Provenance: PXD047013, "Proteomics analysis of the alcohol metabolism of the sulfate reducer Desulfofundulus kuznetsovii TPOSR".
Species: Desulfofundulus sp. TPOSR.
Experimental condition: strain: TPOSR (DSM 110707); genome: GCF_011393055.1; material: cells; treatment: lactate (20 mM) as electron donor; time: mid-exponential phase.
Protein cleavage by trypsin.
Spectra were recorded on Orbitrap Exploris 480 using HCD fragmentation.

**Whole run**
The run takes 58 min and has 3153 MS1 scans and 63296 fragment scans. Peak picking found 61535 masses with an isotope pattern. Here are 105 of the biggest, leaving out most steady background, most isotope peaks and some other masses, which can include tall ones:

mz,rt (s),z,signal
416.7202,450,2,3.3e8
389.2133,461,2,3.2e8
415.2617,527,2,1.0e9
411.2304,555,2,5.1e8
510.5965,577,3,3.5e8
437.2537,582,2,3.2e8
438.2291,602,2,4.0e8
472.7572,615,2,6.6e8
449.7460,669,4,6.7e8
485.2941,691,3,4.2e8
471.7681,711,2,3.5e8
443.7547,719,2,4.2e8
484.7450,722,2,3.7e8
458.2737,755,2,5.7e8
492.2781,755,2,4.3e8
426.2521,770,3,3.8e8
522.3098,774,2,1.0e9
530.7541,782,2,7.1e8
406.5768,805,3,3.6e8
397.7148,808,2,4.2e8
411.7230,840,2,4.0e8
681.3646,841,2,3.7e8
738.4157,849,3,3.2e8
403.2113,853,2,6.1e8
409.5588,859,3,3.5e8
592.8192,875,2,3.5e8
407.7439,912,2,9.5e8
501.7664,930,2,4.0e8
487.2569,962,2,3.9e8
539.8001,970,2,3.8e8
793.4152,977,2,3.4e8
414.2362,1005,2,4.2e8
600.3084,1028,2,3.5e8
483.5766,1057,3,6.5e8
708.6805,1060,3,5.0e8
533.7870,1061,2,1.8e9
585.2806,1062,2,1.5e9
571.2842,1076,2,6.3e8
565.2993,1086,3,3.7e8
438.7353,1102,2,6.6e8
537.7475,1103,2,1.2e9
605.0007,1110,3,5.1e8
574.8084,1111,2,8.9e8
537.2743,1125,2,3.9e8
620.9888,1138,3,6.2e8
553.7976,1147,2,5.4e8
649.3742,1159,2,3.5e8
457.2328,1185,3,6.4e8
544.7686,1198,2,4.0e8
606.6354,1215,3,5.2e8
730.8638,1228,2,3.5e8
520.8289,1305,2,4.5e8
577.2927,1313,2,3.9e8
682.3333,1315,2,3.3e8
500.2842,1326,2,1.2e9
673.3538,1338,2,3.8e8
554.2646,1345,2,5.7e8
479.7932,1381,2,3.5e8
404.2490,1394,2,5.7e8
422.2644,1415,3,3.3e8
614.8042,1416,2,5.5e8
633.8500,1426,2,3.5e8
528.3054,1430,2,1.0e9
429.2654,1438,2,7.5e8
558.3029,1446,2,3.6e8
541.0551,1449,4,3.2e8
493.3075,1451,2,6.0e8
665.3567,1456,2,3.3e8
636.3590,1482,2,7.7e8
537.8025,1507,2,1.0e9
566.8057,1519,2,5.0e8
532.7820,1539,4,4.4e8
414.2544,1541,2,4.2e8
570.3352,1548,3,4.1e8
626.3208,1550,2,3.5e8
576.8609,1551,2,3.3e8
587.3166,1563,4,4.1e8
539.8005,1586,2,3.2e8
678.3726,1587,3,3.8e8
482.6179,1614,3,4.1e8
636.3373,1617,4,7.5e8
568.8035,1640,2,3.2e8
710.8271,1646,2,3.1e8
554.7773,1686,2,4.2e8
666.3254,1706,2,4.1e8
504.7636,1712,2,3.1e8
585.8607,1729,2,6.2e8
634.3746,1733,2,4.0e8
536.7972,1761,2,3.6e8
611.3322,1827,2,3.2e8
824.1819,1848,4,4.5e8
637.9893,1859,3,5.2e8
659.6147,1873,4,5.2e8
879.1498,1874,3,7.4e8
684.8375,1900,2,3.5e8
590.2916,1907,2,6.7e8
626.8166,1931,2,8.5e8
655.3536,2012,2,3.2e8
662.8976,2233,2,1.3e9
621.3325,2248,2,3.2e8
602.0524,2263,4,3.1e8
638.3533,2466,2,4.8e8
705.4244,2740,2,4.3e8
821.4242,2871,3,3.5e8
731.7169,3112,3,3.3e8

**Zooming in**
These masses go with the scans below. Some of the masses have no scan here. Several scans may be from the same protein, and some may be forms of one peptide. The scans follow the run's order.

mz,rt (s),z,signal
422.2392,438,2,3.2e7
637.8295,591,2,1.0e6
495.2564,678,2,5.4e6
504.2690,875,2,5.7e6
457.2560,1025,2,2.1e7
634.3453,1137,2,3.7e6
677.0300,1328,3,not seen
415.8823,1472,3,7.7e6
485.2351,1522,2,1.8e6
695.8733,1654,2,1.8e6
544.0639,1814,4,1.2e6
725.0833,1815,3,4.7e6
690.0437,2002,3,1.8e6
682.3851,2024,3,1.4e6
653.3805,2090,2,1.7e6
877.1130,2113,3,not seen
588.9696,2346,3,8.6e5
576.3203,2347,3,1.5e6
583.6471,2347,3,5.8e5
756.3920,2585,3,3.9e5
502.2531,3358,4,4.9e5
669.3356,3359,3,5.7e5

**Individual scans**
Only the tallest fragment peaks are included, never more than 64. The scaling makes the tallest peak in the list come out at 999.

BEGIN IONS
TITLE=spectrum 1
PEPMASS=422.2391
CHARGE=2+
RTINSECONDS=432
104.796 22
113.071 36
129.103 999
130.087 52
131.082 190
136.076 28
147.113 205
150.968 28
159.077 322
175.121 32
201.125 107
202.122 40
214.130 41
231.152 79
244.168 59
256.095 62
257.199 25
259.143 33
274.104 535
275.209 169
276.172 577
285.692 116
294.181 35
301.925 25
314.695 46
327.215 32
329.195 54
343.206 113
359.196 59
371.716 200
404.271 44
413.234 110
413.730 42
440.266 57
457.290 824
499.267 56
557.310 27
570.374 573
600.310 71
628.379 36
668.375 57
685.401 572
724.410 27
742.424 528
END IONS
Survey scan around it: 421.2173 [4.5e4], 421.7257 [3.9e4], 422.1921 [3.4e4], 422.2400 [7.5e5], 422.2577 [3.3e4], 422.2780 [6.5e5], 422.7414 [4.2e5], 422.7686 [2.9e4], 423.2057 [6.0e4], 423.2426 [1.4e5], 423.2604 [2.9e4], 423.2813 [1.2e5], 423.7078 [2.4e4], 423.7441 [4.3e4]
Proposed peptide: TGDIGRPK [0.99]
Protein: Adenylyltransferase and sulfurtransferase (SAMN02745219_01161, A0A1M6EAI1, Desulfofundulus thermosubterraneus)
Annotated peaks: y1-H2O 129.103, y4 457.290, y5 570.374, y6 685.401, b3 274.104, y7 742.424, b2 159.077, y1 147.113, y7 2+ 371.716, a2 131.082, y5 2+ 285.692, y6 2+ 343.206, parent-H2O 2+ 413.234, b6 600.310, b3-H2O 256.095, y2 244.168, y4-NH3 440.266, y6-NH3 668.375, y1-NH3 130.087, parent-NH3 2+ 413.730, int. GR 214.130, int. IGR 327.215, y7-H2O 724.410

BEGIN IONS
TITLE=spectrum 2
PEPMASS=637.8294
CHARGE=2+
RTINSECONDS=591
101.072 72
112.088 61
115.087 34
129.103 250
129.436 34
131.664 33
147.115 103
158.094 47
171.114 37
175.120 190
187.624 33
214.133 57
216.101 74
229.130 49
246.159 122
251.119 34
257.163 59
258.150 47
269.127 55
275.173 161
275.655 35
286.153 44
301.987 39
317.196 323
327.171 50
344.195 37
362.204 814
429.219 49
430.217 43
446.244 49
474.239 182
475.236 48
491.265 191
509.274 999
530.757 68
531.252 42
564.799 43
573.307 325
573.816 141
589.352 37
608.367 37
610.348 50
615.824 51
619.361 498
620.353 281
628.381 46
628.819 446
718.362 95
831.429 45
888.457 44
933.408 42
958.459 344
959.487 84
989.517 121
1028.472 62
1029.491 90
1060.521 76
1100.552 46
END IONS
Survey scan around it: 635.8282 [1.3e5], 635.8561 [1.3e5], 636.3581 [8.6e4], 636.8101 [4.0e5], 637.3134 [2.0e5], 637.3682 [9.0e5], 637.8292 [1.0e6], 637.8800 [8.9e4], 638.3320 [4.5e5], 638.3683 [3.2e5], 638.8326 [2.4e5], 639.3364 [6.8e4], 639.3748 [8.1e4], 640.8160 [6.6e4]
Proposed peptide: ERTGLSAQDAAR [0.99]
Protein: tRNA(Ile)-lysidine synthase (tilS, A0A1M6DXX4, Desulfofundulus thermosubterraneus)
Annotated peaks: parent-H2O 2+ 628.819, b9 958.459, y11 2+ 573.307, y3 317.196, y1 175.120, y2 246.159, y10 989.517, y7 718.362, b10 1029.491, immonium Q 101.072, immonium R-NH3 112.088, b2-NH3 269.127, y2-NH3 229.130, y1-NH3 158.094, b11 1100.552, y8 831.429, y9 888.457, b2 286.153, y11-NH3 2+ 564.799

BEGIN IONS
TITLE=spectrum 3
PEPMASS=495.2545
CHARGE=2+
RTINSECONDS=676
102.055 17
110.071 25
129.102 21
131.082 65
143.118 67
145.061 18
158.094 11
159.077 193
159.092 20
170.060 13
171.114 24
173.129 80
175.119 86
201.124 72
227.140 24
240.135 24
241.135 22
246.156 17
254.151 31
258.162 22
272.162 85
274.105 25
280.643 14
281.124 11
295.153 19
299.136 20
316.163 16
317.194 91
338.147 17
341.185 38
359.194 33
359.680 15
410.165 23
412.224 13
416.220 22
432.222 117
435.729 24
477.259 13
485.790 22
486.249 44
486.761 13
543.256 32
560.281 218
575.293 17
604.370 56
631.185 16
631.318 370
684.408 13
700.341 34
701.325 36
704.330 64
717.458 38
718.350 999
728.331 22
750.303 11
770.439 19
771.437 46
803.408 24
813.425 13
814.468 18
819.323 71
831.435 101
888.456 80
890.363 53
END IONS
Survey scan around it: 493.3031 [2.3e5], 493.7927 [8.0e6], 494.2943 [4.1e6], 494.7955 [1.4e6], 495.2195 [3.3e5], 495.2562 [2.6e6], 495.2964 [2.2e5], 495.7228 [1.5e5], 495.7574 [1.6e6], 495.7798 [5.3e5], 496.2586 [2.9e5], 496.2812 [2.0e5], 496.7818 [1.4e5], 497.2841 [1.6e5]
Relative to scan 2, this peptide measures about 285.15 Da lighter. Recurring here: that scan's y1, y2, y3, y7, y8 and y9.
Proposed peptide: TGLSAQDAAR [0.99]
Protein: tRNA(Ile)-lysidine synthase (tilS, A0A1M6DXX4, Desulfofundulus thermosubterraneus)
Annotated peaks: y7 718.350, y6 631.318, y5 560.281, b2 159.077, y4 432.222, y8 831.435, y3 317.194, y1 175.119, b3 272.162, int. LS-CO 173.129, y9 888.456, int. LS 201.124, int. GL-CO 143.118, a2 131.082, parent-H2O 2+ 486.249, b4-H2O 341.185, y7-NH3 701.325, y7-H2O 700.341, b4 359.194, y5-NH3 543.256, b3-H2O 254.151, int. GL 171.114, y9-H2O 2+ 435.729, y8 2+ 416.220, y2 246.156, y6 2+ 316.163, y7 2+ 359.680, y5 2+ 280.643, y8-H2O 813.425, b5-H2O 412.224, y1-NH3 158.094

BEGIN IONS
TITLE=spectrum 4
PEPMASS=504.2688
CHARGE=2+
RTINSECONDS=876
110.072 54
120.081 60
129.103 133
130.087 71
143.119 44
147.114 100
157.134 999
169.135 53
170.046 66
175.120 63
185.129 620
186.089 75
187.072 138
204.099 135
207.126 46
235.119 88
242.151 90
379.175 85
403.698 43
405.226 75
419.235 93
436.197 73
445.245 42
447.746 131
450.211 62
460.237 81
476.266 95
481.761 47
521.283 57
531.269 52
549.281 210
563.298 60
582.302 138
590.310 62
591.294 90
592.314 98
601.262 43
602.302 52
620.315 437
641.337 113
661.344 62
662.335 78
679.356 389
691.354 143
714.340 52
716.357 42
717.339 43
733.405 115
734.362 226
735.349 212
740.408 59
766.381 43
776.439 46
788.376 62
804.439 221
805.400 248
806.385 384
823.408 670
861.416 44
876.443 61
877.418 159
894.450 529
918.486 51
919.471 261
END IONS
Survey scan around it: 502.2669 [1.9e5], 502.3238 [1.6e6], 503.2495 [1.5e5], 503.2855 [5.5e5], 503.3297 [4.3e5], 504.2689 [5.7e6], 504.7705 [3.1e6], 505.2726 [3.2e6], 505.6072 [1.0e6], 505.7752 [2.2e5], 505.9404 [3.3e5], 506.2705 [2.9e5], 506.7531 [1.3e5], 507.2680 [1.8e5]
Proposed peptide: LAGSPHGLANA [0.99]
Protein: Protease HtpX homolog (htpX, A0A1M6MHD0, Desulfofundulus thermosubterraneus)
Annotated peaks: a2 157.134, y9 823.408, b2 185.129, y10 894.450, b7 620.315, y7 679.356, y9-NH3 806.385, y9-H2O 805.400, b9 804.439, y10-NH3 877.418, y6 582.302, y2-NH3 187.072, y2 204.099, b8 733.405, int. PHGLA 476.266, b3 242.151, int. PH 235.119, int. GSPH 379.175, y7-NH3 662.335, y2-H2O 186.089, int. PHGL 405.226, int. PHGLAN 590.310, y10-H2O 876.443, b6 563.298, immonium H 110.072, b7-H2O 602.302, b10 918.486, int. PH-CO 207.126, y8 766.381, y9-NH3 2+ 403.698, y5 445.245

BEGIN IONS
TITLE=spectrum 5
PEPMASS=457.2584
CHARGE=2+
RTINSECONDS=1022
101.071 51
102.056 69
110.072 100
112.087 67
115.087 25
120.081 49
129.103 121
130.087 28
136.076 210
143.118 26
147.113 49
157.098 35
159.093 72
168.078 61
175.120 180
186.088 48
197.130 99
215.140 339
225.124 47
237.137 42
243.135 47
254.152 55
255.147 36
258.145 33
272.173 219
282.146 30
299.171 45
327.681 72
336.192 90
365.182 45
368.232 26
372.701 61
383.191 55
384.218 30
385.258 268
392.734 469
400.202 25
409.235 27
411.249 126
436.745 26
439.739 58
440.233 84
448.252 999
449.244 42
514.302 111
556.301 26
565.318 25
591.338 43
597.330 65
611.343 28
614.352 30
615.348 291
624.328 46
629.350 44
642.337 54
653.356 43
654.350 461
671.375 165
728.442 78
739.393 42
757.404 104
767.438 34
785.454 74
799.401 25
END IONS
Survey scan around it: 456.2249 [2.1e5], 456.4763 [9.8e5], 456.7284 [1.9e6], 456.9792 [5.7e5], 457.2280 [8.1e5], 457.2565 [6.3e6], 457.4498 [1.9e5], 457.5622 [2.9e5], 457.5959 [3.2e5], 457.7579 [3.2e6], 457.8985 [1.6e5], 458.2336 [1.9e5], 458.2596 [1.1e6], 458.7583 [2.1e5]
Proposed peptide: QGITEPLR [0.85]
Protein: Transcriptional regulator, TetR family (SAMN02745219_01815, A0A1M6GSI6, Desulfofundulus thermosubterraneus)
Annotated peaks: parent-H2O 2+ 448.252, y5 615.348, y3 385.258, y1 175.120, y4 514.302, y6 728.442, y7 785.454, immonium E 102.056, immonium R-NH3 112.087, y5-H2O 597.330, b2-H2O 168.078, b4-NH3 383.191, a1 101.071, b2 186.088, b3 299.171, b7 739.393, y7-H2O 767.438, b3-NH3 282.146, y3-NH3 368.232

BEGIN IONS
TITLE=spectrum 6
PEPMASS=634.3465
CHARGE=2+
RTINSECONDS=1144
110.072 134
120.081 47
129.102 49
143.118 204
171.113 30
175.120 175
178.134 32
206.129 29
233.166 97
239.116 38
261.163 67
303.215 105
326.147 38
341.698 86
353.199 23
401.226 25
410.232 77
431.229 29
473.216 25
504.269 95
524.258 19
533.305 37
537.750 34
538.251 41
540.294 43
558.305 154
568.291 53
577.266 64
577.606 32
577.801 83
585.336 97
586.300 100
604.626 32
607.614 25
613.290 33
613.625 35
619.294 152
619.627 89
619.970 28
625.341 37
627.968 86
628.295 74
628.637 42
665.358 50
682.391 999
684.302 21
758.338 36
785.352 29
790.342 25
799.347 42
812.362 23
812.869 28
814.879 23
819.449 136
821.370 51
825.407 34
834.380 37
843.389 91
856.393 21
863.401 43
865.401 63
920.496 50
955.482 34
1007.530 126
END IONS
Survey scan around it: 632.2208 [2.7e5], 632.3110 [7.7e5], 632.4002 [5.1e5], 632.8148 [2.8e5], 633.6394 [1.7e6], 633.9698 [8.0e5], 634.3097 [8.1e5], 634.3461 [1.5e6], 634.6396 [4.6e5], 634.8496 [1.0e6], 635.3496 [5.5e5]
Proposed peptide: LFSTHPPIAER [0.99]
Protein: Protease HtpX homolog (htpX, A0A1M6MHD0, Desulfofundulus thermosubterraneus)
Annotated peaks: y6 682.391, y1 175.120, a5 558.305, y7 819.449, immonium H 110.072, y9 1007.530, b5 586.300, y5 585.336, a2 233.166, y9 2+ 504.269, y6 2+ 341.698, y10 2+ 577.801, y7 2+ 410.232, b2 261.163, b5-H2O 568.291, y6-NH3 665.358, y8 920.496, immonium F 120.081, int. STH 326.147, int. TH 239.116, parent-H2O 2+ 625.341, b4-H2O 431.229, y7-H2O 2+ 401.226, int. FSTH 473.216

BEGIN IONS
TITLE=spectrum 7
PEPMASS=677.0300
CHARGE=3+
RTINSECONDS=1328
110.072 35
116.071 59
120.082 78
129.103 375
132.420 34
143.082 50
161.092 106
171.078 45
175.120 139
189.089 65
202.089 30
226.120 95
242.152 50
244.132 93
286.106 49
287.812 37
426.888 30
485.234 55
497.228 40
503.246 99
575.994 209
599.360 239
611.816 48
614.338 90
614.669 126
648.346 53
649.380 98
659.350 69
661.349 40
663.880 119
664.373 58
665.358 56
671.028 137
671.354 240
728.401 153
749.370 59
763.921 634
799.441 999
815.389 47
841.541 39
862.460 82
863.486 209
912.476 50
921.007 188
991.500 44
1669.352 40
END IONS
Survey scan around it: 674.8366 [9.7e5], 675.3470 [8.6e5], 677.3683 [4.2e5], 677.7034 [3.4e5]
Proposed peptide: STDKAAEEAREQQLALLR [0.99]
Protein: Uncharacterized protein (SAMN02745219_02005, A0A1M6HG52, Desulfofundulus thermosubterraneus)
Annotated peaks: y14 2+ 799.441, y13 2+ 763.921, parent-NH3 3+ 671.354, y10 2+ 599.360, y15 2+ 863.486, y15 3+ 575.994, y16 2+ 921.007, y12 2+ 728.401, y1 175.120, parent-H2O 3+ 671.028, y16 3+ iso1 614.669, y11 2+ 663.880, a2 161.092, b5 503.246, int. DK 244.132, y16 3+ 614.338, b2 189.089, b5-H2O 485.234, y16-NH3 2+ 912.476, int. AA 143.082, int. QL 242.152, b3-H2O 286.106, b2-H2O 171.078, y7 841.541

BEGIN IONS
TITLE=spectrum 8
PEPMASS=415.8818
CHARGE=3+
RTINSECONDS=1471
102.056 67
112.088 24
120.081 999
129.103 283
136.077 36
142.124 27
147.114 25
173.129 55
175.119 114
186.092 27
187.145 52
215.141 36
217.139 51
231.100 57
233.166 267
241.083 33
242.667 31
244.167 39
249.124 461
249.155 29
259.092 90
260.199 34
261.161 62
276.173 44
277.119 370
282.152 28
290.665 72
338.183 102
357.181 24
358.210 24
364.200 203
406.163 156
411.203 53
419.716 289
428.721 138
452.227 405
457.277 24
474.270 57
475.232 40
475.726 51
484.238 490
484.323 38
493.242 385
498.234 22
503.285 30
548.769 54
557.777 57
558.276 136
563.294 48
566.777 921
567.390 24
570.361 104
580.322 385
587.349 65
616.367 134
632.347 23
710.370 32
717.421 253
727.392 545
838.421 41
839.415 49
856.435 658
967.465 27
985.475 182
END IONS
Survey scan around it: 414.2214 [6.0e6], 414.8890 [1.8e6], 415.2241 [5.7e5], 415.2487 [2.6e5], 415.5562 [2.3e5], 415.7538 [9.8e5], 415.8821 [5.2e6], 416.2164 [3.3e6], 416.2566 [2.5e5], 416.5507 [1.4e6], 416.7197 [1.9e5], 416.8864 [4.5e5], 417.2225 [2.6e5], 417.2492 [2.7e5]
Proposed peptide: IFEEFKNYR [0.99]
Protein: Uncharacterized protein (SAMN02745219_02005, A0A1M6HG52, Desulfofundulus thermosubterraneus)
Annotated peaks: immonium F 120.081, y8 2+ 566.777, y6 856.435, y5 727.392, y7-H2O 2+ 484.238, int. FE-CO 249.124, y3 452.227, y7 2+ 493.242, y4 580.322, int. FE 277.119, y6-H2O 2+ 419.716, a2 233.166, y5 2+ 364.200, y7 985.475, int. FEE 406.163, y6 2+ 428.721, y1 175.119, y2 338.183, int. EE 259.092, y4 2+ 290.665, immonium E 102.056, b2 261.161, y8-H2O 2+ 557.777, int. EE-CO 231.100, y6-NH3 839.415, y4-NH3 563.294, int. FK 276.173, y6-H2O 838.421, immonium Y 136.077, int. EE-H2O 241.083, y5-NH3 710.370, y4-NH3 2+ 282.152, y7-H2O 967.465, immonium R-NH3 112.088

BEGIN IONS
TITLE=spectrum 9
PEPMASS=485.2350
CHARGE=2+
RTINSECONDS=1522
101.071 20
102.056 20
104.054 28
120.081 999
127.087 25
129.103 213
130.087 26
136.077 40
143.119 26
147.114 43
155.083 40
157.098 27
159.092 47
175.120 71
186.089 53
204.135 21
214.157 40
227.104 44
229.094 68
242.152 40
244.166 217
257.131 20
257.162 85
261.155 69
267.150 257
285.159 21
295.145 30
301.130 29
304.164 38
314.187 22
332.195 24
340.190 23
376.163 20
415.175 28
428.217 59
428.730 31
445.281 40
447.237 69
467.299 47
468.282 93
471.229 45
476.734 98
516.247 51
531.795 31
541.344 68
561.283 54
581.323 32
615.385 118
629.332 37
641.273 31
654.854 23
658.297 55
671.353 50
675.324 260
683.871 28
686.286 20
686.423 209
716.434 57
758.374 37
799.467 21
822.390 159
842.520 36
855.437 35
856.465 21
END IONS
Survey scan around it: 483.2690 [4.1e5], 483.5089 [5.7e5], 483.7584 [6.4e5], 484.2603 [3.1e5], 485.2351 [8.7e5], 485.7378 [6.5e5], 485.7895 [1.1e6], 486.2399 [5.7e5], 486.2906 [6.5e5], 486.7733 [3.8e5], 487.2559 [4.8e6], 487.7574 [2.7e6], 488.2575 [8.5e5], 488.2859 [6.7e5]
Proposed peptide: FFNNWNK [0.99]
Protein: Small conductance mechanosensitive channel (SAMN02745219_00809, A0A1M6D398, Desulfofundulus thermosubterraneus)
Annotated peaks: immonium F 120.081, y5 675.324, a2 267.150, y1-H2O 129.103, y6 822.390, y3 447.237, y2 261.155, int. NN 229.094, y5-NH3 658.297, y4 561.283, immonium W 159.092, y1 147.114, b2 295.145, int. NW 301.130, int. NNW 415.175, y1-NH3 130.087, int. FNN 376.163

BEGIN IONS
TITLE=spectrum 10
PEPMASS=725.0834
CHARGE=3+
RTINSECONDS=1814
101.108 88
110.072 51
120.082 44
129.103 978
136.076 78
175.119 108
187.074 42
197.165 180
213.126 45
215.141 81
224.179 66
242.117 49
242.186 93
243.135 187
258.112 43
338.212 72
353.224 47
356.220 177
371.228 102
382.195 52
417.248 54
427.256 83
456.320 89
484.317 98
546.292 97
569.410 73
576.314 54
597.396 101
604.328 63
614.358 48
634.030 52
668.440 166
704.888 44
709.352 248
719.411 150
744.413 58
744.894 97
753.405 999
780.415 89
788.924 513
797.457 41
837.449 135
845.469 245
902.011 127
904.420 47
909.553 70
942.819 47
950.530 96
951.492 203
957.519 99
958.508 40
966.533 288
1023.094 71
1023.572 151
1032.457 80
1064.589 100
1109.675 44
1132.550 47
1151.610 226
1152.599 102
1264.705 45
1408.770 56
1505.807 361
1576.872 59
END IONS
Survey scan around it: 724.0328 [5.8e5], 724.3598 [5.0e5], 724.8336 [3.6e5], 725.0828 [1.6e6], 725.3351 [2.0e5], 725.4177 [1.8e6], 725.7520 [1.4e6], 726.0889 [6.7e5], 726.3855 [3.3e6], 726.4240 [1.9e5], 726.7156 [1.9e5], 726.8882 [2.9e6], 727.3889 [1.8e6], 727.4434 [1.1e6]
Proposed peptide: KIEIIAPGSLSLNKYEIER [0.99]
Protein: Uncharacterized protein (SAMN02745219_02005, A0A1M6HG52, Desulfofundulus thermosubterraneus)
Annotated peaks: y13 2+ 753.405, y14 2+ 788.924, y13 1505.807, y17 2+ 966.533, y5 709.352, y15 2+ 845.469, y9 1151.610, y7 951.492, int. IE 243.135, int. IEI 356.220, b6 668.440, parent-NH3 3+ 719.411, y6 837.449, y16 2+ 902.011, y1 175.119, b3 371.228, b5 597.396, y8 1064.589, y17-H2O 2+ 957.519, b4 484.317, y4 546.292, y13-NH3 2+ 744.894, b2 242.186, y14-NH3 2+ 780.415, a4 456.320, a1 101.108, int. EIIA 427.256, int. IE-CO 215.141, immonium Y 136.076, a5 569.410, int. IEI-H2O 338.212, y18 2+ 1023.094, b9 909.553, b2-H2O 224.179, y14 1576.872, y13-H2O 2+ 744.413, y12 1408.770, y3 417.248, y9 2+ 576.314, int. PGS 242.117, b3-H2O 353.224, y10 1264.705, y12 2+ 704.888, b11 1109.675

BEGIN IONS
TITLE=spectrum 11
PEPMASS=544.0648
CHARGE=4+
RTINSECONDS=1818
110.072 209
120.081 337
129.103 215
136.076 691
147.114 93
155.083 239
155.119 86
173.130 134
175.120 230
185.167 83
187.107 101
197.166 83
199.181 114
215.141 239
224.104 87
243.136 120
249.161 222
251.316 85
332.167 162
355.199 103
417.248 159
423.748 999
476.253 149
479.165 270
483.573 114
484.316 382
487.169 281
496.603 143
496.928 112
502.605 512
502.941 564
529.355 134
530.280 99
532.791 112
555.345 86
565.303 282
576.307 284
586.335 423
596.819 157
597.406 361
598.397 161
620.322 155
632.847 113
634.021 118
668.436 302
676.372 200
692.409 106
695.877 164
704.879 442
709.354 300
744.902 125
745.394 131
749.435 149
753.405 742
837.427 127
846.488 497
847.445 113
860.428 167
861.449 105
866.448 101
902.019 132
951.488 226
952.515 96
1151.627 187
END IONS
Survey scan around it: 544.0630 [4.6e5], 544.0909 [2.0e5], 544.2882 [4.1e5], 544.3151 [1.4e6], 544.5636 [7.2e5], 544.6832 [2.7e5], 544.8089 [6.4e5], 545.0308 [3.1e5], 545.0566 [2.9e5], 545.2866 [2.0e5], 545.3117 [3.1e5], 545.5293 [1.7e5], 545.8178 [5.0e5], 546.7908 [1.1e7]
Same neutral mass as scan 10, at another charge and at about the same time. Recurring here: that scan's y3, y5, y7, y9, y9 2+, y12 2+, y13 2+ and y16 2+.
Proposed peptide: KIEIIAPGSLSLNKYEIER [0.99]
Protein: Uncharacterized protein (SAMN02745219_02005, A0A1M6HG52, Desulfofundulus thermosubterraneus)
Annotated peaks: y13 2+ 753.405, immonium Y 136.076, y13 3+ iso1 502.941, y13 3+ 502.605, y12 2+ 704.879, b16 3+ 586.335, b4 484.316, b5 597.406, b6 668.436, y5 709.354, y9 2+ 576.307, int. PG 155.083, int. IE-CO 215.141, y1 175.120, y7 951.488, y11 2+ 676.372, y9 1151.627, y12-H2O 2+ 695.877, y3 417.248, y7 2+ 476.253, y16 2+ 902.019, y13-NH3 2+ 744.902, int. IE 243.136, y10 2+ 632.847, y8 2+ 532.791, int. PGSL 355.199, b11 2+ 555.345

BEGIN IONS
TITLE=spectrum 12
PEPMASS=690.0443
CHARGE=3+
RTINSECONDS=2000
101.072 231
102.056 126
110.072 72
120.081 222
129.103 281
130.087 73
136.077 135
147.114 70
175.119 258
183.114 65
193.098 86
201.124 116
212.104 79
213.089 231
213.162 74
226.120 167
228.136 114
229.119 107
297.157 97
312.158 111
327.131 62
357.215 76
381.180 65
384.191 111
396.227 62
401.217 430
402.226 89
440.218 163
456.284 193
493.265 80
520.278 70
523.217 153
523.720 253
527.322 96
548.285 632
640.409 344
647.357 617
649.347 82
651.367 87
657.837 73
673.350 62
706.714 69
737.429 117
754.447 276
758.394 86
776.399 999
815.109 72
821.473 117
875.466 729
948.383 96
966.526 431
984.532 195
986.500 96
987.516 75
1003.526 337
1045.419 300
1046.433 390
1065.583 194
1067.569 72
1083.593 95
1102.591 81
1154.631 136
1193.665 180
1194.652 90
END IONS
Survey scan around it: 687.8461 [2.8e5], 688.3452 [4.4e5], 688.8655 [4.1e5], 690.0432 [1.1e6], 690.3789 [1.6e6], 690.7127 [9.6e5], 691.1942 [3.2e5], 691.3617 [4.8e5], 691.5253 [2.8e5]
Proposed peptide: DKLVALNPDVQVEVFPER [0.99]
Protein: Adenylyltransferase and sulfurtransferase (SAMN02745219_01161, A0A1M6EAI1, Desulfofundulus thermosubterraneus)
Annotated peaks: y6 776.399, y7 875.466, y4 548.285, y5 647.357, b9 966.526, y3 401.217, b6 640.409, y8 1003.526, b7 754.447, y1 175.119, immonium Q 101.072, int. PD 213.089, immonium F 120.081, b10 1065.583, b4 456.284, b11 1193.665, b2-H2O 226.120, int. LNPD 440.218, immonium E 102.056, b7-NH3 737.429, int. VE-CO 201.124, int. LN 228.136, y3-NH3 384.191, int. PDV 312.158, int. VE 229.119, y8-NH3 986.500, b5 527.322, y6-H2O 758.394, y9 1102.591, y8-H2O 2+ 493.265, int. NP 212.104, b3 357.215, int. LV 213.162, y11 2+ 657.837, int. ALNP 396.227, int. NPD 327.131

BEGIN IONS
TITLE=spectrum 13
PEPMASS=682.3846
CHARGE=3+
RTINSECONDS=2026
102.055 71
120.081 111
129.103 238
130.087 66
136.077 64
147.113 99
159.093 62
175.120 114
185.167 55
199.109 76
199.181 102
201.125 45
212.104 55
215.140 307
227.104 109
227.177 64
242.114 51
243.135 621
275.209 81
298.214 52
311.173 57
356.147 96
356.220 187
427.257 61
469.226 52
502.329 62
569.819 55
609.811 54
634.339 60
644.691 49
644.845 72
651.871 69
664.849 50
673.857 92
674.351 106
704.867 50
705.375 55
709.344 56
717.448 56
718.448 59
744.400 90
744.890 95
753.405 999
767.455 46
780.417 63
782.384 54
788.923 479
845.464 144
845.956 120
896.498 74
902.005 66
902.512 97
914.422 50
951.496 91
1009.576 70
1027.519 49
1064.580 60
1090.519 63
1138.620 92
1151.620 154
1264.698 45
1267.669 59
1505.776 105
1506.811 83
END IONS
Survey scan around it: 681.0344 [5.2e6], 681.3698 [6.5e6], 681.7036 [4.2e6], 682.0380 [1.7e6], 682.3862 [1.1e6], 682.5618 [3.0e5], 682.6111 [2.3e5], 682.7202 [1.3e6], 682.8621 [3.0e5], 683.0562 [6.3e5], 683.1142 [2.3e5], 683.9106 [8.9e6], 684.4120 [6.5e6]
Compared with scan 10, this peptide measures about 128.10 Da lighter. Shared peaks include that scan's y7, y8, y9, y10, y13 2+, y14 2+, y15 2+ and y16 2+. Shifted by that mass: that scan's b3 to 243.135 (b2 here), b4 to 356.220 (b3 here).
Proposed peptide: IEIIAPGSLSLNKYEIER [0.99]
Protein: Uncharacterized protein (SAMN02745219_02005, A0A1M6HG52, Desulfofundulus thermosubterraneus)
Annotated peaks: y13 2+ 753.405, b2 243.135, y14 2+ 788.923, a2 215.140, b3 356.220, y9 1151.620, y15 2+ 845.464, y1 175.120, int. II-CO 199.181, y16 2+ iso1 902.512, y13-NH3 2+ 744.890, y7 951.496, y13-H2O 2+ 744.400, immonium E 102.055, y16 2+ 902.005, immonium Y 136.077, int. II 227.177, y14-NH3 2+ 780.417, int. EIIA 427.257, y8 1064.580, y5 709.344, int. IIA 298.214, int. PGS 242.114, y17 3+ 644.691, y10 1264.698, int. SL 201.125

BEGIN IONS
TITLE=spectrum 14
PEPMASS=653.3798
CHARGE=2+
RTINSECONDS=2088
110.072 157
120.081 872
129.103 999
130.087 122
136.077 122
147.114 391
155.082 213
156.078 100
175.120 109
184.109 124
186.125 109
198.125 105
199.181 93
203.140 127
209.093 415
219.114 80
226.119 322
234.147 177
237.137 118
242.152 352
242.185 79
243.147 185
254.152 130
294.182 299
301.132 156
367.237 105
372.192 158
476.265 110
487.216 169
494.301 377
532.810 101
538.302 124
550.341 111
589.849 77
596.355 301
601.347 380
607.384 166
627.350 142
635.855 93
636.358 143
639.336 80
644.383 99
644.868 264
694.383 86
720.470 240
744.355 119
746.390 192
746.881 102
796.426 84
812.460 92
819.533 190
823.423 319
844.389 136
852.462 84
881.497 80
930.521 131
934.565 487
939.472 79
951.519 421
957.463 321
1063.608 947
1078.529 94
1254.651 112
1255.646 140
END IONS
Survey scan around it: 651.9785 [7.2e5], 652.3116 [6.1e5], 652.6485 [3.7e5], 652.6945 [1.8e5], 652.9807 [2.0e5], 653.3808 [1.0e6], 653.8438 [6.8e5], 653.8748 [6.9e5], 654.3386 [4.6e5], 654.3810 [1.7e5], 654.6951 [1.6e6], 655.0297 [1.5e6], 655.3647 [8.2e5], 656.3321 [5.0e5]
Proposed peptide: NKEDVLISLFK [0.99]
Protein: Transcriptional regulator, TetR family (SAMN02745219_01815, A0A1M6GSI6, Desulfofundulus thermosubterraneus)
Annotated peaks: y1-H2O 129.103, y9 1063.608, immonium F 120.081, y8 934.565, y1 147.114, y4 494.301, b2-NH3 226.119, y10 2+ 596.355, y2 294.182, parent-NH3 2+ 644.868, y6 720.470, y7 819.533, b2 243.147, b4 487.216, y5 607.384, b3 372.192, y1-NH3 130.087, b7 812.460

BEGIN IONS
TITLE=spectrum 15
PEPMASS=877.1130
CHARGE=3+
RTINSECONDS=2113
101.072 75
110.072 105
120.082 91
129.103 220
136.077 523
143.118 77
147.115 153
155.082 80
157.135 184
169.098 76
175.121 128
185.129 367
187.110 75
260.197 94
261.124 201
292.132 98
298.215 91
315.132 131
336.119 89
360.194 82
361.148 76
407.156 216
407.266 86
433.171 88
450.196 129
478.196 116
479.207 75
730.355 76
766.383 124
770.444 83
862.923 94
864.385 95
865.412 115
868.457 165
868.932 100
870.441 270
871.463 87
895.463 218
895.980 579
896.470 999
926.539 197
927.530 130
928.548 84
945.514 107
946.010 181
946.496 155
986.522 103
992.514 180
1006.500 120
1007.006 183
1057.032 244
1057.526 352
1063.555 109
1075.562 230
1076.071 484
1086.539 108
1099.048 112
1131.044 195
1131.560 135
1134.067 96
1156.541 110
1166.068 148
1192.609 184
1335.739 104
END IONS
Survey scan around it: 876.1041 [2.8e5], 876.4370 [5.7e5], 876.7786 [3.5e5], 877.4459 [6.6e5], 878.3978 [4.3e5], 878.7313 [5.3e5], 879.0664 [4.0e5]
Proposed peptide: IAIAM(ox)TGSQPLAEHEAPELYAMIR with an M+1 precursor [0.85]
Protein: Protease HtpX homolog (htpX, A0A1M6MHD0, Desulfofundulus thermosubterraneus)
Annotated peaks: y7 iso1 896.470, immonium Y 136.077, b2 185.129, y19 2+ iso1 1057.526, y15 2+ 870.441, y19 2+ 1057.032, y7 895.463, a2 157.135, y10 1192.609, y18 2+ iso1 1007.006, y8 992.514, y21 2+ 1166.068, y1 175.121, y18 2+ 1006.500, y9 1063.555, immonium H 110.072, y21-CH4SO 2+ 1134.067, b3 298.215, immonium Q 101.072

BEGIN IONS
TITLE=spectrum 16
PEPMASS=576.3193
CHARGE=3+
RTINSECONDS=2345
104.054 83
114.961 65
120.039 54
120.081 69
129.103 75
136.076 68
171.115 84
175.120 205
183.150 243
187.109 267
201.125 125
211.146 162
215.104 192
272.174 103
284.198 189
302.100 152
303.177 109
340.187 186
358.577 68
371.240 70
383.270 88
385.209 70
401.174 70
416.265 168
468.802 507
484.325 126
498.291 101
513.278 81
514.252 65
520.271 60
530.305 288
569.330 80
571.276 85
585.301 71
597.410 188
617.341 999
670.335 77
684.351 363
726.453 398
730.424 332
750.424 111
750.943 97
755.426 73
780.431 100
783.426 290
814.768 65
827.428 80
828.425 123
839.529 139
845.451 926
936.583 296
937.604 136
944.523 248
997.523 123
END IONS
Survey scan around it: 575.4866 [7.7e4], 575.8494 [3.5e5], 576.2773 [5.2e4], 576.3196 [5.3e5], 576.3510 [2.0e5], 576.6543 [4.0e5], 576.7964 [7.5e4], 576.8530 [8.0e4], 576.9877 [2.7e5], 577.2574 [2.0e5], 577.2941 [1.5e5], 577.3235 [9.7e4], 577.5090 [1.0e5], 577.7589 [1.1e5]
Proposed peptide: LGLVDADVVDLSNLQR [0.99]
Protein: Adenylyltransferase and sulfurtransferase (SAMN02745219_01161, A0A1M6EAI1, Desulfofundulus thermosubterraneus)
Annotated peaks: y5 617.341, y7 845.451, b7 684.351, y6 730.424, b8 783.426, y4 530.305, int. VD-CO 187.109, y8 944.523, y1 175.120, int. VD 215.104, b3 284.198, y3 416.265, int. DAD 302.100, int. LS 201.125, y7-NH3 828.425, b10 997.523, y2 303.177, b5 498.291, b4 383.270, b2 171.115, y4-NH3 513.278, b6 569.330, y7-H2O 827.428, int. GLVD 385.209

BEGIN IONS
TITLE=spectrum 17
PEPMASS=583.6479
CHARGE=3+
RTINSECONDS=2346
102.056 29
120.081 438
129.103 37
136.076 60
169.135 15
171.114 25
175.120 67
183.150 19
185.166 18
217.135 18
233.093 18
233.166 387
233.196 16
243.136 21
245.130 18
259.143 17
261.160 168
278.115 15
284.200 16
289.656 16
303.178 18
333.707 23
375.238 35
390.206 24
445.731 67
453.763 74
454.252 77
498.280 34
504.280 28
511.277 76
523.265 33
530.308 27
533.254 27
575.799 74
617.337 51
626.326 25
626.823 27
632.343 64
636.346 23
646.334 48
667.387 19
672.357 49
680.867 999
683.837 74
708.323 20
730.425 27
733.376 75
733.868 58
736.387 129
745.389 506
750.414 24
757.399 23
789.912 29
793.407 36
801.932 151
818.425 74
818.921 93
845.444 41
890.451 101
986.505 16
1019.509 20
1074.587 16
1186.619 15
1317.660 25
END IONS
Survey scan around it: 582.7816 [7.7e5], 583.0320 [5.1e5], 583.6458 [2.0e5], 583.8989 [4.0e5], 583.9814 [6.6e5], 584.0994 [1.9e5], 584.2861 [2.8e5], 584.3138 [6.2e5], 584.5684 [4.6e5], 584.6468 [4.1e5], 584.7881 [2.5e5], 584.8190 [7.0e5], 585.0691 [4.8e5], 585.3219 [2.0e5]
Proposed peptide: LGLVDADVVDLSNLQR with a sodium ion in place of a proton (+21.982 Da) (unlocalised) [0.40]
Protein: Adenylyltransferase and sulfurtransferase (SAMN02745219_01161, A0A1M6EAI1, Desulfofundulus thermosubterraneus), if the peptide is right
Annotated peaks: y15 2+ iso1 818.921, y13 2+ 733.376, y12 2+ 683.837, y15 2+ 818.425, y1 175.120, y5 617.337, y7 845.444, y14 2+ 789.912, y4 530.308, y6 730.425, y11 2+ iso1 626.823, y11 2+ 626.326, b2 171.114, b10 1019.509, y2 303.178, b3 284.200

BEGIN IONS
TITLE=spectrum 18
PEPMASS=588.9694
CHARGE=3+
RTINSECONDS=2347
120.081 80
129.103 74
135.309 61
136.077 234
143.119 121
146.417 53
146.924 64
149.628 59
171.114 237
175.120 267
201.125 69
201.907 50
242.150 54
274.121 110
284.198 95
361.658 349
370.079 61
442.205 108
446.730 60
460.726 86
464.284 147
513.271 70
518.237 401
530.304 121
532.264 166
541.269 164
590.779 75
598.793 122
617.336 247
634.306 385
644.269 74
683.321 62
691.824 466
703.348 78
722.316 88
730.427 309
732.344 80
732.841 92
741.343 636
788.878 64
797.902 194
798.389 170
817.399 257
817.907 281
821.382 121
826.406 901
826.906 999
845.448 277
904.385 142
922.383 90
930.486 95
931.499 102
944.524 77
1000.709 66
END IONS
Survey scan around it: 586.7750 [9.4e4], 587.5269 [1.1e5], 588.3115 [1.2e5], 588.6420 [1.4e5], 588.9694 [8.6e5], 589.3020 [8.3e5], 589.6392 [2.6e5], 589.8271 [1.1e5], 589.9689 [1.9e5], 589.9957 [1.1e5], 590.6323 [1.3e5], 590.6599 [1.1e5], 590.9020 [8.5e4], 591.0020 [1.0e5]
Compared with scan 16, the neutral mass is about 37.95 Da heavier. Shared peaks include that scan's b2, b3, y1, y4, y5, y6, y7 and y8. Moved by the same mass: that scan's b7 to 722.316, b8 to 821.382.
Proposed peptide: LGLVDADVVDLSNLQR plus a calcium ion in place of two protons (+37.947 Da), site not determined [0.90]
Protein: Adenylyltransferase and sulfurtransferase (SAMN02745219_01161, A0A1M6EAI1, Desulfofundulus thermosubterraneus)
Annotated peaks: y15 2+ iso1 826.906, y15 2+ 826.406, y13 2+ 741.343, y12 2+ 691.824, y11 2+ 634.306, y6 730.427, y15-NH3 2+ 817.907, y7 845.448, y1 175.120, y15-H2O 2+ 817.399, y5 617.336, b2 171.114, y14 2+ 797.902, y14 3+ 532.264, y10 2+ 598.793, a2 143.119, y4 530.304, b8 821.382, b3 284.198, y13-NH3 2+ 732.841, b7 722.316, y13-H2O 2+ 732.344, y8 944.524, y4-NH3 513.271, int. LS 201.125, y14-H2O 2+ 788.878, int. LQ 242.150

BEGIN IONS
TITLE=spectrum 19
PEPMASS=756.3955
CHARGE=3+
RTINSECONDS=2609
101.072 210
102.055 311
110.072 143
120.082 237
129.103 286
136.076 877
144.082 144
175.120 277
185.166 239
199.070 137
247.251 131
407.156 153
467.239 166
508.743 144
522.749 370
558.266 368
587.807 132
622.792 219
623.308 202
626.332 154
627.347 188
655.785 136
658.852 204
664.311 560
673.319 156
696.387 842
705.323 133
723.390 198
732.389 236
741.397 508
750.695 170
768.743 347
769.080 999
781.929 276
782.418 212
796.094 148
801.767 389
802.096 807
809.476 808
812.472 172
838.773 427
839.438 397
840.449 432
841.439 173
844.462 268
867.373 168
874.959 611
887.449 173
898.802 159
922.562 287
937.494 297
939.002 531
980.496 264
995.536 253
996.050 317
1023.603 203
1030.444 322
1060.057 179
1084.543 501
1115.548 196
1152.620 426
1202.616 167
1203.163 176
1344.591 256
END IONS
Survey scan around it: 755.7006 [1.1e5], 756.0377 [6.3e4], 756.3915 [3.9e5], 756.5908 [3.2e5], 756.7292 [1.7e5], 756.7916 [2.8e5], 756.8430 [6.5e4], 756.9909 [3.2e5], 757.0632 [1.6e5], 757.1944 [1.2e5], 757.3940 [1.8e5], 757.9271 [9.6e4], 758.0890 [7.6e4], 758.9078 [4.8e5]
Proposed peptide: VALGHHADDQAETILFNFLR [0.90]
Protein: tRNA(Ile)-lysidine synthase (tilS, A0A1M6DXX4, Desulfofundulus thermosubterraneus)
Annotated peaks: y5 696.387, y6 809.476, b13-H2O 2+ 664.311, y19 2+ 1084.543, y9 1152.620, b10 2+ 522.749, b11 2+ 558.266, immonium E 102.055, y7 922.562, y1 175.120, immonium F 120.082, b12 2+ 622.792, immonium Q 101.072, y8 1023.603, b13 2+ 673.319, immonium H 110.072

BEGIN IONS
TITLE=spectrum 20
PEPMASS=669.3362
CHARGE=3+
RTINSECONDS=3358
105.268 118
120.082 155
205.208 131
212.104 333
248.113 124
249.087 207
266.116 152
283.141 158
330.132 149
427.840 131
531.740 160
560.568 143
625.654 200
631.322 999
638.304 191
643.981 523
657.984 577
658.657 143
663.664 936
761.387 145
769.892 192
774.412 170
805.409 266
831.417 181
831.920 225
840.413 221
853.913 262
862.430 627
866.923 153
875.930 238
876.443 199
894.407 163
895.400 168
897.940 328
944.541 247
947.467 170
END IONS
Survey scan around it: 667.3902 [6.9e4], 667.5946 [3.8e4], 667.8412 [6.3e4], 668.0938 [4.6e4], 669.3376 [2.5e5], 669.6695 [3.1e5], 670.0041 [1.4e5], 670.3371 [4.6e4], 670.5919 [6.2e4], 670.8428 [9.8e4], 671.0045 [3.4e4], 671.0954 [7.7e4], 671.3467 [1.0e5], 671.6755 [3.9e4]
Proposed peptide: no peptide assigned

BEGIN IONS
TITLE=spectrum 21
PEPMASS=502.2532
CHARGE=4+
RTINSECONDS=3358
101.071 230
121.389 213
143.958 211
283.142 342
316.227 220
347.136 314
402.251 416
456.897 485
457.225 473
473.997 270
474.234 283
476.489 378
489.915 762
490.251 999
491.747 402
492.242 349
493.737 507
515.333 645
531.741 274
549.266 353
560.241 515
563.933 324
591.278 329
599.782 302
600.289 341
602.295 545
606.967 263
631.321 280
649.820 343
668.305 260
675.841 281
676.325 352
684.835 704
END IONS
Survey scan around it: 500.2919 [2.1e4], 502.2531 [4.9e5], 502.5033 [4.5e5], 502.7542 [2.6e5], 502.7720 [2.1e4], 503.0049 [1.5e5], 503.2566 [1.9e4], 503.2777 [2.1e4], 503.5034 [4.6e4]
Proposed peptide: NPANAAVAVTDGLMQLLNR + a calcium ion in place of two protons (+37.947 Da) (site open) [0.40]
Protein: Protease HtpX homolog (htpX, A0A1M6MHD0, Desulfofundulus thermosubterraneus), if the peptide is right
Annotated peaks: y12 2+ 684.835, y4 515.333, y3 402.251, y9 2+ 549.266, y12-NH3 2+ 676.325, b3 283.142, y10-NH3 2+ 591.278, y10 2+ 599.782, y12-H2O 2+ 675.841, immonium Q 101.071

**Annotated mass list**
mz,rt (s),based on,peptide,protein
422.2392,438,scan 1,TGDIGRPK,Adenylyltransferase and sulfurtransferase (A0A1M6EAI1)
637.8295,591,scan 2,ERTGLSAQDAAR,tilS
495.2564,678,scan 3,TGLSAQDAAR,tilS
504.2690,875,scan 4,LAGSPHGLANA,htpX
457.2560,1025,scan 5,QGITEPLR,"Transcriptional regulator, TetR family (A0A1M6GSI6)"
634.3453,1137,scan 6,LFSTHPPIAER,htpX
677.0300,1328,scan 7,STDKAAEEAREQQLALLR,Uncharacterized protein (A0A1M6HG52)
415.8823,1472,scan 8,IFEEFKNYR,Uncharacterized protein (A0A1M6HG52)
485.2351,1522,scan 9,FFNNWNK,Small conductance mechanosensitive channel (A0A1M6D398)
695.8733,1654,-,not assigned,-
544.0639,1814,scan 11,KIEIIAPGSLSLNKYEIER,Uncharacterized protein (A0A1M6HG52)
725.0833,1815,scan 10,KIEIIAPGSLSLNKYEIER,Uncharacterized protein (A0A1M6HG52)
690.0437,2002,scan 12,DKLVALNPDVQVEVFPER,Adenylyltransferase and sulfurtransferase (A0A1M6EAI1)
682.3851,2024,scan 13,IEIIAPGSLSLNKYEIER,Uncharacterized protein (A0A1M6HG52)
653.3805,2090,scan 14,NKEDVLISLFK,"Transcriptional regulator, TetR family (A0A1M6GSI6)"
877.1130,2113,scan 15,IAIAM(ox)TGSQPLAEHEAPELYAMIR with an M+1 precursor,htpX
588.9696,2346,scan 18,"LGLVDADVVDLSNLQR plus a calcium ion in place of two protons (+37.947 Da), site not determined",Adenylyltransferase and sulfurtransferase (A0A1M6EAI1)
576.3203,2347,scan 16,LGLVDADVVDLSNLQR,Adenylyltransferase and sulfurtransferase (A0A1M6EAI1)
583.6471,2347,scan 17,"LGLVDADVVDLSNLQR and a sodium ion in place of a proton (+21.982 Da), position not fixed by the fragments (only a guess)","Adenylyltransferase and sulfurtransferase (A0A1M6EAI1), if the peptide is right"
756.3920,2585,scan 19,VALGHHADDQAETILFNFLR,tilS
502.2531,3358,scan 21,"NPANAAVAVTDGLMQLLNR, carrying a calcium ion in place of two protons (+37.947 Da) at an undetermined site (only a guess)","htpX, if the peptide is right"
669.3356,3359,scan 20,not assigned,-

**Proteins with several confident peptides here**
- Scans 1, 12, 16 and 18: 3 peptides of Adenylyltransferase and sulfurtransferase (SAMN02745219_01161, A0A1M6EAI1, Desulfofundulus thermosubterraneus). These scans cover residues 58-73, 79-86 and 92-109 of its 248 residues. Scan 17 may belong here too.
- Scans 2, 3 and 19: 3 peptides of tRNA(Ile)-lysidine synthase (tilS, A0A1M6DXX4, Desulfofundulus thermosubterraneus). These scans cover residues 95-106 and 125-144 of its 469 residues.
- Scans 4, 6 and 15: 3 peptides of Protease HtpX homolog (htpX, A0A1M6MHD0, Desulfofundulus thermosubterraneus). These scans cover residues 51-74, 217-227 and 263-273 of its 281 residues. Scan 21 may belong here too.
- Scans 5 and 14: 2 peptides of Transcriptional regulator, TetR family (SAMN02745219_01815, A0A1M6GSI6, Desulfofundulus thermosubterraneus). These scans cover residues 50-60 and 118-125 of its 197 residues.
- Scans 7, 8, 10, 11 and 13: 4 peptides of Uncharacterized protein (SAMN02745219_02005, A0A1M6HG52, Desulfofundulus thermosubterraneus). These scans cover residues 31-48, 106-124 and 129-137 of its 147 residues.